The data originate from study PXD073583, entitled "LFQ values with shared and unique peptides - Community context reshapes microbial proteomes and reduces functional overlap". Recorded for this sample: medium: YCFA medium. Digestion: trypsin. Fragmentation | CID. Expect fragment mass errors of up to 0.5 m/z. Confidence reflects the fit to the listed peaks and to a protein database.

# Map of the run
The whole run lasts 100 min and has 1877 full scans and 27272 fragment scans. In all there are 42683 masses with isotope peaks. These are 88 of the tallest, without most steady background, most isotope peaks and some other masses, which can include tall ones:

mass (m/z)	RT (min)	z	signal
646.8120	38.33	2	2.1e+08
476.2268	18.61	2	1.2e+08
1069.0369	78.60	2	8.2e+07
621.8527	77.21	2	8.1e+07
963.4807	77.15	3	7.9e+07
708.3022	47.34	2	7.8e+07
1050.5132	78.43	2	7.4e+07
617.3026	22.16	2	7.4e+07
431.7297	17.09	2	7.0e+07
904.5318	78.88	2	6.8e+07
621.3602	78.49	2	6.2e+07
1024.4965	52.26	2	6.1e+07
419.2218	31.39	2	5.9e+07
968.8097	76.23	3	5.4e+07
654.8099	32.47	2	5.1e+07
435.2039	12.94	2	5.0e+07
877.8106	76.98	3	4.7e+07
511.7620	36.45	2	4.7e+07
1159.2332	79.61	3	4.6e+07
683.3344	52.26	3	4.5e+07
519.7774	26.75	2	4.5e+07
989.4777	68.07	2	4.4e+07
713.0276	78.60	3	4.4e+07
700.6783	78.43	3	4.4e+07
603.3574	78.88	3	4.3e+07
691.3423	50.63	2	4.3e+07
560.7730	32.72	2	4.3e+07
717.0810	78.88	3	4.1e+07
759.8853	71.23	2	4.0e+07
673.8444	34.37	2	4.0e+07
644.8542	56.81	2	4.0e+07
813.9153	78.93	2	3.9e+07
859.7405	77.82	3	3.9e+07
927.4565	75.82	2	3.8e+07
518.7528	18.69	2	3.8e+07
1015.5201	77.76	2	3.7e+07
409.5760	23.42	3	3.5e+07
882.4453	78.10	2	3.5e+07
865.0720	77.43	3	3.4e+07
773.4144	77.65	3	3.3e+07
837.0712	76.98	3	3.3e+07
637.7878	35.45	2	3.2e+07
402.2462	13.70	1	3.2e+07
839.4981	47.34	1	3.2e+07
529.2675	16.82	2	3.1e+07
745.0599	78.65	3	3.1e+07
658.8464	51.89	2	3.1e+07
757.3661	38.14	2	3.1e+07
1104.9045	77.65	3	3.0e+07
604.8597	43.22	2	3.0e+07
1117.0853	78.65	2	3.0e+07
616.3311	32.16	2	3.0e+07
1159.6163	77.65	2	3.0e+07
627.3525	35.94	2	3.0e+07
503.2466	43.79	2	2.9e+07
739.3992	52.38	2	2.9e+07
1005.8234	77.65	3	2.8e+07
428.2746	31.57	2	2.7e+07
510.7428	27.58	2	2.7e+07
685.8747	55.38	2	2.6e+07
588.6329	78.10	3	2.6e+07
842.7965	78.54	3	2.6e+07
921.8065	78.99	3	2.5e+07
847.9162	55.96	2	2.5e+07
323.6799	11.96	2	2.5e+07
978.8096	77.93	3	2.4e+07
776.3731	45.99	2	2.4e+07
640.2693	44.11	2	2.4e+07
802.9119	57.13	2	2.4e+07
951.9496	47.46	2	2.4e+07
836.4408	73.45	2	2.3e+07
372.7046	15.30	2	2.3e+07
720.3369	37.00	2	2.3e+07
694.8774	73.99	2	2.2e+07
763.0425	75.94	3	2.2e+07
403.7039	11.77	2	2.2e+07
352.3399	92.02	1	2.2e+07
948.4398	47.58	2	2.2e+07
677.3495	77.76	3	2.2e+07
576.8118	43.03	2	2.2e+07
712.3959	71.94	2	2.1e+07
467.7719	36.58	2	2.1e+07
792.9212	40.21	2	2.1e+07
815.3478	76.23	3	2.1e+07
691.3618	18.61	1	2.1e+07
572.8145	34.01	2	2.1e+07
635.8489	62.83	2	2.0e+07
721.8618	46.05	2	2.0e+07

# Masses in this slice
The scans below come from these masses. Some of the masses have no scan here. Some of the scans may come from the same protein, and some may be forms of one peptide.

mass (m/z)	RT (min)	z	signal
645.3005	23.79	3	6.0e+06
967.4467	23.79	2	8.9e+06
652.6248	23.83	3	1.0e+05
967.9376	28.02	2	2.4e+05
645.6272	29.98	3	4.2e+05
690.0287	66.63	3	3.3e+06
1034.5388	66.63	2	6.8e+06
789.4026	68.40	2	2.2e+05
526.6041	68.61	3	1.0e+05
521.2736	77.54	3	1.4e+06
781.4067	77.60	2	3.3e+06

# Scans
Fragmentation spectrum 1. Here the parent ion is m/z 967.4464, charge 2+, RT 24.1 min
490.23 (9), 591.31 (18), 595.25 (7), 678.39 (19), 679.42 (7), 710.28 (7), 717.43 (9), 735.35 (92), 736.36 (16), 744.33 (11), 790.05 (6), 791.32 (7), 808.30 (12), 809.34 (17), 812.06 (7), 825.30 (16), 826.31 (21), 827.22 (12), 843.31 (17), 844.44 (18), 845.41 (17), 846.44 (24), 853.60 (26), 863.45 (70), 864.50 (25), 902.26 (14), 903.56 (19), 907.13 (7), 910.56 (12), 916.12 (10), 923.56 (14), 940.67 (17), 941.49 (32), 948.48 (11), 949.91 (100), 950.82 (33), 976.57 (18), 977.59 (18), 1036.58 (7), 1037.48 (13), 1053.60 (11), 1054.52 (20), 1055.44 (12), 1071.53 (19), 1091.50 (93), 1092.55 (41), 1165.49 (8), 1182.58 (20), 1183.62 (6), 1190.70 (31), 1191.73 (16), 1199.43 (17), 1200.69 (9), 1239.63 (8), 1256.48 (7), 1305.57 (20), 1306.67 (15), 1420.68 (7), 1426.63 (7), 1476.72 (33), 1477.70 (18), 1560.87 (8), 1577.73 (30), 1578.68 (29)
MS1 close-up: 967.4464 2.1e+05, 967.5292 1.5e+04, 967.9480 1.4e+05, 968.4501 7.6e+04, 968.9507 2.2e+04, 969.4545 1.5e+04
Fragment assignments:
y4: 490.23
y5: 591.31
y6: 678.39
y6 iso1: 679.42
y13++: 710.28
y7-H2O: 717.43
y7: 735.35
y7 iso1: 736.36
b7: 744.33
b8-H2O: 825.30
b8-NH3: 826.31
b8-NH3 iso1: 827.22
b8: 843.31
y8-NH3: 846.44
y16++: 853.60
y8: 863.45
y8 iso1: 864.50
y17++: 910.56
y9: 976.57
b10-NH3: 1054.52
b10-NH3 iso1: 1055.44
b10: 1071.53
y10: 1091.50
y10 iso1: 1092.55
b11-NH3: 1182.58
b11-NH3 iso1: 1183.62
y11: 1190.70
y11 iso1: 1191.73
b11: 1199.43
b12-NH3: 1239.63
b12: 1256.48
y12: 1305.57
y12 iso1: 1306.67
b14-H2O: 1426.63
y14: 1476.72
y14 iso1: 1477.70
y15-NH3: 1560.87
y15: 1577.73
y15 iso1: 1578.68
Top candidate: NNQTGNDVDIQGSTSQQK
ID confidence: almost certain
Close rivals: none

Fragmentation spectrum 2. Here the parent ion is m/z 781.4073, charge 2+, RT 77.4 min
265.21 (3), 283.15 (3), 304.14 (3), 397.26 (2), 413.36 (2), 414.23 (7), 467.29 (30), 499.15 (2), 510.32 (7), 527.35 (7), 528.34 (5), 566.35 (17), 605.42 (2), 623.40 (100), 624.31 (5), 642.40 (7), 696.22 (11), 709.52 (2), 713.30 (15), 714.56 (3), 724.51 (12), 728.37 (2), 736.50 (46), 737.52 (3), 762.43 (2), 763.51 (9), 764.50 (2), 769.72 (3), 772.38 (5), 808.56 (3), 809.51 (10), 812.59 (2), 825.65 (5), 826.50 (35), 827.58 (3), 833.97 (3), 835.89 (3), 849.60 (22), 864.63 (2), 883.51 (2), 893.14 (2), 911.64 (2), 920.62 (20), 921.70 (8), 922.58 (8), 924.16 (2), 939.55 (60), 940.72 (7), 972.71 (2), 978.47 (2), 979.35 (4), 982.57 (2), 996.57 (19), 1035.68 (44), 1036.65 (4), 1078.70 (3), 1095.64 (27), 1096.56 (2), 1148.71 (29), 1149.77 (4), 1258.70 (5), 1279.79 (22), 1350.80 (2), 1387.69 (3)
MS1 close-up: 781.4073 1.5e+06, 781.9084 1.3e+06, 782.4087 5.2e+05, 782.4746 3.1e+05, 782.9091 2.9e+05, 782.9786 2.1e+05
Fragment assignments:
b3-H2O: 265.21
b3: 283.15
y2: 304.14
b4-NH3: 397.26
b4: 414.23
y3: 467.29
b5-NH3: 510.32
b5: 527.35
y4: 566.35
y5-H2O: 605.42
y5: 623.40
b6: 642.40
b7: 713.30
y13++: 724.51
y6: 736.50
y6 iso1: 737.52
b8-H2O: 808.56
b8-NH3: 809.51
b8: 826.50
b8 iso1: 827.58
y7: 849.60
a9: 911.64
y8: 920.62
b9: 939.55
b9 iso1: 940.72
b10: 996.57
y9: 1035.68
y9 iso1: 1036.65
b11-NH3: 1078.70
b11: 1095.64
b11 iso1: 1096.56
y10: 1148.71
y10 iso1: 1149.77
b12: 1258.70
y11: 1279.79
y12: 1350.80
b13: 1387.69
Top candidate: NPAMLDALIGVYER
ID confidence: almost certain
Close rivals: none

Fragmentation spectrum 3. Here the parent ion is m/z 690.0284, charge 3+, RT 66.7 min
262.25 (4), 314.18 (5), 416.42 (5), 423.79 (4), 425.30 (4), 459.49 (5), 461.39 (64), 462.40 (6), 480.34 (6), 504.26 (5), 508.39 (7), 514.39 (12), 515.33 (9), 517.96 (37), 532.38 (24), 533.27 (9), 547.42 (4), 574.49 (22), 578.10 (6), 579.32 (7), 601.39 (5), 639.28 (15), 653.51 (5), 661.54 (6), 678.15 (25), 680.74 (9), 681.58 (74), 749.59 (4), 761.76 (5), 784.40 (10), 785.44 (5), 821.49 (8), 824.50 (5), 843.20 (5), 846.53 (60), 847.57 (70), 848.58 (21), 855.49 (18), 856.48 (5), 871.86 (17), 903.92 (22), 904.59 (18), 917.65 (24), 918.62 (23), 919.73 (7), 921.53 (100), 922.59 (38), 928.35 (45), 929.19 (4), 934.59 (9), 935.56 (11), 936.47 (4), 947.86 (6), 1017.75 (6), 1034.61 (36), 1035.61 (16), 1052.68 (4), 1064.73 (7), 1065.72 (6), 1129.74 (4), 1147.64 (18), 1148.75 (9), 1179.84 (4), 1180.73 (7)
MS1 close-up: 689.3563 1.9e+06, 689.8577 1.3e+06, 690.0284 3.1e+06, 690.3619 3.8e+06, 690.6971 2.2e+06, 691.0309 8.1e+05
Fragment assignments:
y2: 262.25
y8++: 461.39
y9++ or b10++: 517.96
b5: 547.42
y5 or b11++: 574.49
y12++: 653.51
y6: 661.54
y7: 824.50
y15++: 843.20
b8-H2O: 846.53
b16++: 847.57
y16++: 871.86
b17++: 903.92
y8: 921.53
y8 iso1: 922.59
y17++: 928.35
b9: 935.56
b9 iso1: 936.47
y9 or b10: 1034.61
b11-H2O: 1129.74
b11: 1147.64
b11 iso1: 1148.75
Top candidate: NVLGYESTAVLPYSQALSR
ID confidence: almost certain
Close rivals: none

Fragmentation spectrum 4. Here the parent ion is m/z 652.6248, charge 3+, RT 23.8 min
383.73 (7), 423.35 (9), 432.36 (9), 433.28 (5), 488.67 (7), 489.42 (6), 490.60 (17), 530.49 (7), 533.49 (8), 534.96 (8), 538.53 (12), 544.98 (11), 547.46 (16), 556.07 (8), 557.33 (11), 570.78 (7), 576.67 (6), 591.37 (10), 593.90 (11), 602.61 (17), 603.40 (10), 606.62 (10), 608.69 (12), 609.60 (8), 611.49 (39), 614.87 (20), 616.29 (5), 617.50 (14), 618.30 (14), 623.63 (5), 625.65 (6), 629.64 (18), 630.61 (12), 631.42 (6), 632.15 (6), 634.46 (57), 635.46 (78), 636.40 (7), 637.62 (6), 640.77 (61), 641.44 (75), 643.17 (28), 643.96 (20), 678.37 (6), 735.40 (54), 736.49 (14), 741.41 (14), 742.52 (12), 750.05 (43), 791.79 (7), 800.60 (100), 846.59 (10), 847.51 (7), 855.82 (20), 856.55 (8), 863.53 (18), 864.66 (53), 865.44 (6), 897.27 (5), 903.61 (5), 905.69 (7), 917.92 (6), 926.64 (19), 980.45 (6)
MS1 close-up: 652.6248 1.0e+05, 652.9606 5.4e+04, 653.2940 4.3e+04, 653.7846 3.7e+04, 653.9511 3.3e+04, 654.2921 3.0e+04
Relative to scan 1, this peptide measures about 21.97 Da heavier. The peaks in common include that scan's y4, y5, y6, y7 and y8. Moved by the same mass, divided by the ion's charge: scan 1's y16++ to 864.66.
Fragment assignments:
y8++: 432.36
y4: 490.60
b10++: 547.46
y5: 591.37
b11-H2O++: 602.61
b11++: 611.49
b6: 629.64
y6: 678.37
y7: 735.40
y7 iso1: 736.49
y14++: 750.05
y15++: 800.60
y8-NH3: 846.59
y8: 863.53
y16++: 864.66
b17++: 905.69
b9: 980.45
Top candidate: NNQTGNDVDIQGSTSQQK with a sodium ion in place of a proton (+21.982 Da); the site is not settled
ID confidence: highly likely
Close rivals: none

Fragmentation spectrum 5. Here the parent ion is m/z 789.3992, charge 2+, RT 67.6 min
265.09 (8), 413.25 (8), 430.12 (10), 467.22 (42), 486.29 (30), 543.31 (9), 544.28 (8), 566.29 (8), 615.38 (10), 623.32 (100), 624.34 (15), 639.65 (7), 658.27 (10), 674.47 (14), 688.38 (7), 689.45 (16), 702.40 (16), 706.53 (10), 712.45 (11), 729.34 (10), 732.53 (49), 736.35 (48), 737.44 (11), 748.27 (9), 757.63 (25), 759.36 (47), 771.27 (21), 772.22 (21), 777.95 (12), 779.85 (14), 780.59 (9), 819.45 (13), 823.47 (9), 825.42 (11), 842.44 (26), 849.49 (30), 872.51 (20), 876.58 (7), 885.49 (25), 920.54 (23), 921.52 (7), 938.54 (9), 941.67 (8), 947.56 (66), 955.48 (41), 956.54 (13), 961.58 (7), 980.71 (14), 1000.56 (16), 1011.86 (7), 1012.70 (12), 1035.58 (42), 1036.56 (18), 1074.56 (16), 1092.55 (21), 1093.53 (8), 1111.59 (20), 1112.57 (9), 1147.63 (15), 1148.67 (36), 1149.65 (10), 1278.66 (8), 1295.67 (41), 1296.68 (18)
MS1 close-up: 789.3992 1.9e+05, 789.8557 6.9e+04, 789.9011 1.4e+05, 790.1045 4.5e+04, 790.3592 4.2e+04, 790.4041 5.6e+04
Compared with scan 2, this peptide measures about 15.98 Da heavier. Shared peaks include scan 2's y3, y4, y5, y6, y7, y8, y9 and y10. Moved by the same mass: scan 2's b4 to 430.12, b5 to 543.31, b6 to 658.27, b7 to 729.34, b8 to 842.44.
Fragment assignments:
b3-H2O: 265.09
b4-NH3: 413.25
b4: 430.12
y3: 467.22
b5: 543.31
y4: 566.29
y5: 623.32
y5 iso1: 624.34
b6: 658.27
b7: 729.34
y13++: 732.53
y6: 736.35
y6 iso1: 737.44
p-H2O++: 780.59
b8-NH3: 825.42
b8: 842.44
y7: 849.49
y8: 920.54
y8 iso1: 921.52
b9-NH3: 938.54
b9: 955.48
b9 iso1: 956.54
y9: 1035.58
y9 iso1: 1036.56
b11: 1111.59
b11 iso1: 1112.57
y10: 1148.67
y10 iso1: 1149.65
y11-NH3: 1278.66
y11: 1295.67
y11 iso1: 1296.68
Top candidate: NPAM(ox)LDALIGVYER
ID confidence: almost certain
Close rivals: none

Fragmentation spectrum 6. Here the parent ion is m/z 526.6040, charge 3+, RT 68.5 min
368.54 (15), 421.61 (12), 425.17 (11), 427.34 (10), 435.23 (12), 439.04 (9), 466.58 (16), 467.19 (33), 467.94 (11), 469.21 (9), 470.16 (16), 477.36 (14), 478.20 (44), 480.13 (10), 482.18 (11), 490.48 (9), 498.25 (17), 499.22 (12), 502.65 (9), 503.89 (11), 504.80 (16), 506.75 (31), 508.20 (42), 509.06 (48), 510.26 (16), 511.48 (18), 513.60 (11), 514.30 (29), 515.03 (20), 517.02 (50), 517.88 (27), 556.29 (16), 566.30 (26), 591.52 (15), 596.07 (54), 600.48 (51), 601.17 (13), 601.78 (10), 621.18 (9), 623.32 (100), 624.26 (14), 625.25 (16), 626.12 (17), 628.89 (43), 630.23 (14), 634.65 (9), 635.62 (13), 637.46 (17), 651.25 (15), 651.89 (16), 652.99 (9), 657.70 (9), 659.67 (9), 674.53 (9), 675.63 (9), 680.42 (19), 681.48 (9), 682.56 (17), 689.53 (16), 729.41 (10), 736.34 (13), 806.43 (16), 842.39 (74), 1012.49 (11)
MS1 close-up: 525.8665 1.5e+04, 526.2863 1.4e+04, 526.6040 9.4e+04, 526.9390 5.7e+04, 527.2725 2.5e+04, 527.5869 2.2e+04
The same neutral mass as scan 5, in a different charge state. Recurring here: scan 5's b7, b8, y3, y4, y5 and y6.
Fragment assignments:
b8++: 421.61
y7++: 425.17
y3: 467.19
b9++: 478.20
b10++: 506.75
b11++: 556.29
y4: 566.30
y5: 623.32
y5 iso1: 624.26
b12-H2O++: 628.89
b7: 729.41
y6: 736.34
b8: 842.39
b10: 1012.49
Top candidate: NPAM(ox)LDALIGVYER
ID confidence: highly likely
Close rivals: none

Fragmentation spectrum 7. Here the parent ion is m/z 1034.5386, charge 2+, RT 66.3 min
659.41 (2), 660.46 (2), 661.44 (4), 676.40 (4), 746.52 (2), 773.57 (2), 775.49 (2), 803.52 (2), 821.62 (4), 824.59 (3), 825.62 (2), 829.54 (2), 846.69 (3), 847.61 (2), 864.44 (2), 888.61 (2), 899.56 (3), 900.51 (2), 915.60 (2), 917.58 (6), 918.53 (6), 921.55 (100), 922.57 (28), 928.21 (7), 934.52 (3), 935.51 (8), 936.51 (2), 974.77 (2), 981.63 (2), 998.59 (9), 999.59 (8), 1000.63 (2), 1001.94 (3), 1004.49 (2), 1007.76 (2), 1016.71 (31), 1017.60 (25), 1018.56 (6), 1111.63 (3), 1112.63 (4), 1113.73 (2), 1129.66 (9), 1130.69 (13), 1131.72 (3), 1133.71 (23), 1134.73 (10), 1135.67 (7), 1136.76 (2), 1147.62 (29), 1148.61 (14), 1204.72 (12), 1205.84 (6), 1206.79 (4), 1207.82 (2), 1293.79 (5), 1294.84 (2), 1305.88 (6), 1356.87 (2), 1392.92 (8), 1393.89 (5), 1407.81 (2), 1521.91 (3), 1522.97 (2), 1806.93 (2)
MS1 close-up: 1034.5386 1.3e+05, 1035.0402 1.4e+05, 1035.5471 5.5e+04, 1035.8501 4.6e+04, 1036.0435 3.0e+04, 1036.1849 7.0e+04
Same neutral mass as scan 3, in a different charge state and at about the same time. Shared peaks include scan 3's b9, b11, y6, y7, y8 and y17++.
Fragment assignments:
b6-NH3: 659.41
y6: 661.44
b6: 676.40
y7: 824.59
y7 iso1: 825.62
b8: 864.44
b9-H2O: 917.58
y8: 921.55
y8 iso1: 922.57
y17++: 928.21
b9: 935.51
b9 iso1: 936.51
b10-H2O or y9-H2O: 1016.71
b11-H2O: 1129.66
b11-NH3: 1130.69
b11-NH3 iso1: 1131.72
y10: 1133.71
y10 iso1: 1134.73
b11: 1147.62
b11 iso1: 1148.61
y11: 1204.72
y11 iso1: 1205.84
y12: 1305.88
y13: 1392.92
y13 iso1: 1393.89
b13: 1407.81
y14: 1521.91
y14 iso1: 1522.97
b17: 1806.93
Top candidate: NVLGYESTAVLPYSQALSR
ID confidence: almost certain
Close rivals: none

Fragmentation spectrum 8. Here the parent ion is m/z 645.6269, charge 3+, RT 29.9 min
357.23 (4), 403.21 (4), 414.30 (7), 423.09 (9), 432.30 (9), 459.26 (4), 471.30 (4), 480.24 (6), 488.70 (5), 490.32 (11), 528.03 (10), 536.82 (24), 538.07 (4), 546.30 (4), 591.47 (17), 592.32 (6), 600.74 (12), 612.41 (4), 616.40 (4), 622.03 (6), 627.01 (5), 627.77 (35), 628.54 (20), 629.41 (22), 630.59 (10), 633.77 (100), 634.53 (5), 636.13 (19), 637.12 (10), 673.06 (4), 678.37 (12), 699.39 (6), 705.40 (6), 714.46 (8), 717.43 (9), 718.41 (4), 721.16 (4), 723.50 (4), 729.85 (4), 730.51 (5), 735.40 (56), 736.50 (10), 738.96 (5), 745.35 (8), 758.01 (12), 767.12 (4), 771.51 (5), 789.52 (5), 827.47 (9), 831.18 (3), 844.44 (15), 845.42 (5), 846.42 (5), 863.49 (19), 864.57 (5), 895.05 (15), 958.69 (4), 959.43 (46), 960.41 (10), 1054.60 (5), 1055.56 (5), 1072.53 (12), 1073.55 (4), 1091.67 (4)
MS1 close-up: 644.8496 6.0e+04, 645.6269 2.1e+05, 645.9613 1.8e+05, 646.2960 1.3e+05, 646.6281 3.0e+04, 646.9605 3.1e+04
Fragment assignments:
y3: 403.21
y8++: 432.30
b4: 459.26
y4: 490.32
b10-H2O++: 528.03
b10++: 536.82
y10++: 546.30
y5: 591.47
y5 iso1: 592.32
b11++: 600.74
b12++: 629.41
y6: 678.37
y7-H2O: 717.43
b14++: 723.50
y7: 735.40
y7 iso1: 736.50
y14++: 738.96
b7: 745.35
b15-H2O++: 758.01
y15++: 789.52
b8-NH3: 827.47
b8: 844.44
y8-NH3: 846.42
y8: 863.49
y8 iso1: 864.57
b17++: 895.05
b9: 959.43
b9 iso1: 960.41
b10: 1072.53
y10: 1091.67
Top candidate: N(deam)NQTGNDVDIQGSTSQQK
ID confidence: about even
Close rivals: NN(deam)QTGNDVDIQGSTSQQK - less likely; NNQTGN(deam)DVDIQGSTSQQK - less likely; NNQ(deam)TGNDVDIQGSTSQQK - less likely

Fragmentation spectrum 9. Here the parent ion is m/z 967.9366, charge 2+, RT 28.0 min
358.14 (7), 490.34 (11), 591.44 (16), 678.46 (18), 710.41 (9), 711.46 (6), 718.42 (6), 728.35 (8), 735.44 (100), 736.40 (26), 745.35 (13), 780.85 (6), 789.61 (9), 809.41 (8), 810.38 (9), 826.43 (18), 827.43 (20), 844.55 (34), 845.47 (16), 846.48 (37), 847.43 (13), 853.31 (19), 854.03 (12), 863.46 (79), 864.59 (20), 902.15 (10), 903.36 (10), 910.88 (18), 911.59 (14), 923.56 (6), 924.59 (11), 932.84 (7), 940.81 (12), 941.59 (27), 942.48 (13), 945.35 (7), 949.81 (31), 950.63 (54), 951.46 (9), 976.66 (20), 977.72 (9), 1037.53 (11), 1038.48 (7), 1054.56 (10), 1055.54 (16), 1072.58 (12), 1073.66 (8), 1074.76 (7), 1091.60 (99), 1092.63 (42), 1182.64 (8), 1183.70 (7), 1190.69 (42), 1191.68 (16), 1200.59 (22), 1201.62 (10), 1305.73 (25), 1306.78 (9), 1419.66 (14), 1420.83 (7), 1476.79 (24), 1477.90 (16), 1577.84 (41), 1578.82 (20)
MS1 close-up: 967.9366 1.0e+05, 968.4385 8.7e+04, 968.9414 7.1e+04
Relative to scan 1, this peptide measures about 0.98 Da heavier. Recurring here: that scan's y8, y9, y10, y11, y12, y13++, y14 and y15.
Fragment assignments:
b3: 358.14
y4: 490.34
y5: 591.44
y6: 678.46
y13++: 710.41
y7-NH3: 718.42
b7-NH3: 728.35
y7: 735.44
y7 iso1: 736.40
b7: 745.35
y15++: 789.61
b8-H2O: 826.43
b8-NH3: 827.43
b8: 844.55
y8-NH3: 846.48
y8-NH3 iso1: 847.43
y8: 863.46
y8 iso1: 864.59
y17-H2O++: 902.15
y9: 976.66
y9 iso1: 977.72
b10-H2O: 1054.56
b10-NH3: 1055.54
b10: 1072.58
y10: 1091.60
y10 iso1: 1092.63
b11-H2O: 1182.64
y11: 1190.69
y11 iso1: 1191.68
b11: 1200.59
b11 iso1: 1201.62
y12: 1305.73
y12 iso1: 1306.78
y13: 1419.66
y13 iso1: 1420.83
y14: 1476.79
y14 iso1: 1477.90
y15: 1577.84
y15 iso1: 1578.82
Top candidate: NN(deam)QTGNDVDIQGSTSQQK
ID confidence: about even
Close rivals: N(deam)NQTGNDVDIQGSTSQQK - less likely; NNQ(deam)TGNDVDIQGSTSQQK - less likely

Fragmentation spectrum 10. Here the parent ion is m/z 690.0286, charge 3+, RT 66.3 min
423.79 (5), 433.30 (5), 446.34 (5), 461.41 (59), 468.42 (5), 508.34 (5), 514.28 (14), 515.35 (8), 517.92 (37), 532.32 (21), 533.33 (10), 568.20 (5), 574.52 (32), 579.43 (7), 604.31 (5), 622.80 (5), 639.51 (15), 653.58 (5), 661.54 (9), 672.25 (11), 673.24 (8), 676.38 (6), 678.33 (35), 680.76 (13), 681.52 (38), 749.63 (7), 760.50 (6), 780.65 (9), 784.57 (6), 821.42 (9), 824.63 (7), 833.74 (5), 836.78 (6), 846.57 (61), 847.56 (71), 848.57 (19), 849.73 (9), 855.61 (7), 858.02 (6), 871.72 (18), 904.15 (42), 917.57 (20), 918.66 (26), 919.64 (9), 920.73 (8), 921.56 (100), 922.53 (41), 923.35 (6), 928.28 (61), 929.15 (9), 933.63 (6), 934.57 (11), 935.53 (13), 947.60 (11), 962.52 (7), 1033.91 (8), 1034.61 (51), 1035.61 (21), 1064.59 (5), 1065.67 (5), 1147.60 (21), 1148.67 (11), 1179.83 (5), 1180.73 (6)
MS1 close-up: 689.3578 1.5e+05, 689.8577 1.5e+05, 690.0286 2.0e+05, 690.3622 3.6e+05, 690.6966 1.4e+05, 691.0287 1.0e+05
Same precursor as scan 3 and at about the same time. Recurring here: that scan's b17++, y6, y7, y8, y8++, y12++, y16++ and y17++.
Fragment assignments:
y4: 446.34
y8++: 461.41
b9++: 468.42
y9++ or b10++: 517.92
b11++ or y5: 574.52
y12++: 653.58
y6: 661.54
b6: 676.38
y7: 824.63
b8-H2O: 846.57
b16++: 847.56
y16++: 871.72
b17++: 904.15
y8: 921.56
y8 iso1: 922.53
y17++: 928.28
b9: 935.53
b18++: 947.60
y9 or b10: 1034.61
b11: 1147.60
b11 iso1: 1148.67
Top candidate: NVLGYESTAVLPYSQALSR
ID confidence: almost certain
Close rivals: none

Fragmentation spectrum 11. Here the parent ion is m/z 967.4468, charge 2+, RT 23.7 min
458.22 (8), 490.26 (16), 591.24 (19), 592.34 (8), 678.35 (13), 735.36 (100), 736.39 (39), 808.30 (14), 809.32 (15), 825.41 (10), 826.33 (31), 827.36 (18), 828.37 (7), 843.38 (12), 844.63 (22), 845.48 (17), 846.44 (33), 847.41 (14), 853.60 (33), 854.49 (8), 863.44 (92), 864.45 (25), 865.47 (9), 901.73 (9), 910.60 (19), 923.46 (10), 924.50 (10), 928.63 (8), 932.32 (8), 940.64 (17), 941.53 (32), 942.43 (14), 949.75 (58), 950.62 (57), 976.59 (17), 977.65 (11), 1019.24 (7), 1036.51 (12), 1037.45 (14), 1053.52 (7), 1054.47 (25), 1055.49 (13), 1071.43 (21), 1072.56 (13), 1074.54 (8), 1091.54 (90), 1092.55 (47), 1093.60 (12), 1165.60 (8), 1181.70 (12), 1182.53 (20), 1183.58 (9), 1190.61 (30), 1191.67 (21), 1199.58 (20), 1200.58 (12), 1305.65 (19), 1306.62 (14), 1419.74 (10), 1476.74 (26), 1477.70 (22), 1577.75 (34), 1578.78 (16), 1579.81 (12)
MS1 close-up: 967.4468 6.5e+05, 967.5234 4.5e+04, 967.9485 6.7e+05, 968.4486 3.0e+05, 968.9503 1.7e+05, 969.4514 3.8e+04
The same precursor as scan 1 and at about the same time. Shared peaks include that scan's y9, y10, y11, y12, y14, y15, y16++ and y17++.
Fragment assignments:
b4: 458.22
y4: 490.26
y5: 591.24
y5 iso1: 592.34
y6: 678.35
y7: 735.36
y7 iso1: 736.39
b8-H2O: 825.41
b8-NH3: 826.33
b8-NH3 iso1: 827.36
b8: 843.38
y8-NH3: 846.44
y8-NH3 iso1: 847.41
y16++: 853.60
y8: 863.44
y8 iso1: 864.45
y17++: 910.60
y9: 976.59
y9 iso1: 977.65
b10-H2O: 1053.52
b10-NH3: 1054.47
b10-NH3 iso1: 1055.49
b10: 1071.43
b10 iso1: 1072.56
y10-NH3: 1074.54
y10: 1091.54
y10 iso1: 1092.55
b11-NH3: 1182.53
b11-NH3 iso1: 1183.58
y11: 1190.61
y11 iso1: 1191.67
b11: 1199.58
b11 iso1: 1200.58
y12: 1305.65
y12 iso1: 1306.62
y13: 1419.74
y14: 1476.74
y14 iso1: 1477.70
y15: 1577.75
y15 iso1: 1578.78
Top candidate: NNQTGNDVDIQGSTSQQK
ID confidence: almost certain
Close rivals: none

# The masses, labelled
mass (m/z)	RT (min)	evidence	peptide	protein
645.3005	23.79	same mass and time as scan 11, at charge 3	NNQTGNDVDIQGSTSQQK	pgi
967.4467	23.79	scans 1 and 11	NNQTGNDVDIQGSTSQQK	pgi
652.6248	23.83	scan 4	NNQTGNDVDIQGSTSQQK + a sodium ion in place of a proton (+21.982 Da) (site open)	pgi
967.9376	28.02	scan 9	NN(deam)QTGNDVDIQGSTSQQK (site uncertain)	pgi
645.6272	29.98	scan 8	N(deam)NQTGNDVDIQGSTSQQK (site uncertain)	pgi
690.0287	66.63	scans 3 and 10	NVLGYESTAVLPYSQALSR	pgi
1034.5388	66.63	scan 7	NVLGYESTAVLPYSQALSR	pgi
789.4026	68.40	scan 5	NPAM(ox)LDALIGVYER	pgi
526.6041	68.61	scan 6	NPAM(ox)LDALIGVYER	pgi
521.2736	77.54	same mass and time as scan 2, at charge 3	NPAMLDALIGVYER	pgi
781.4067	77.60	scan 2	NPAMLDALIGVYER	pgi

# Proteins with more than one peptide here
- Scans 1, 2, 3, 4, 5, 6, 7, 8, 9, 10 and 11: 3 peptides of Glucose-6-phosphate isomerase (pgi, A0A1M5WR47, Butyrivibrio fibrisolvens). These scans cover residues 314-346 and 410-427 of its 527 residues.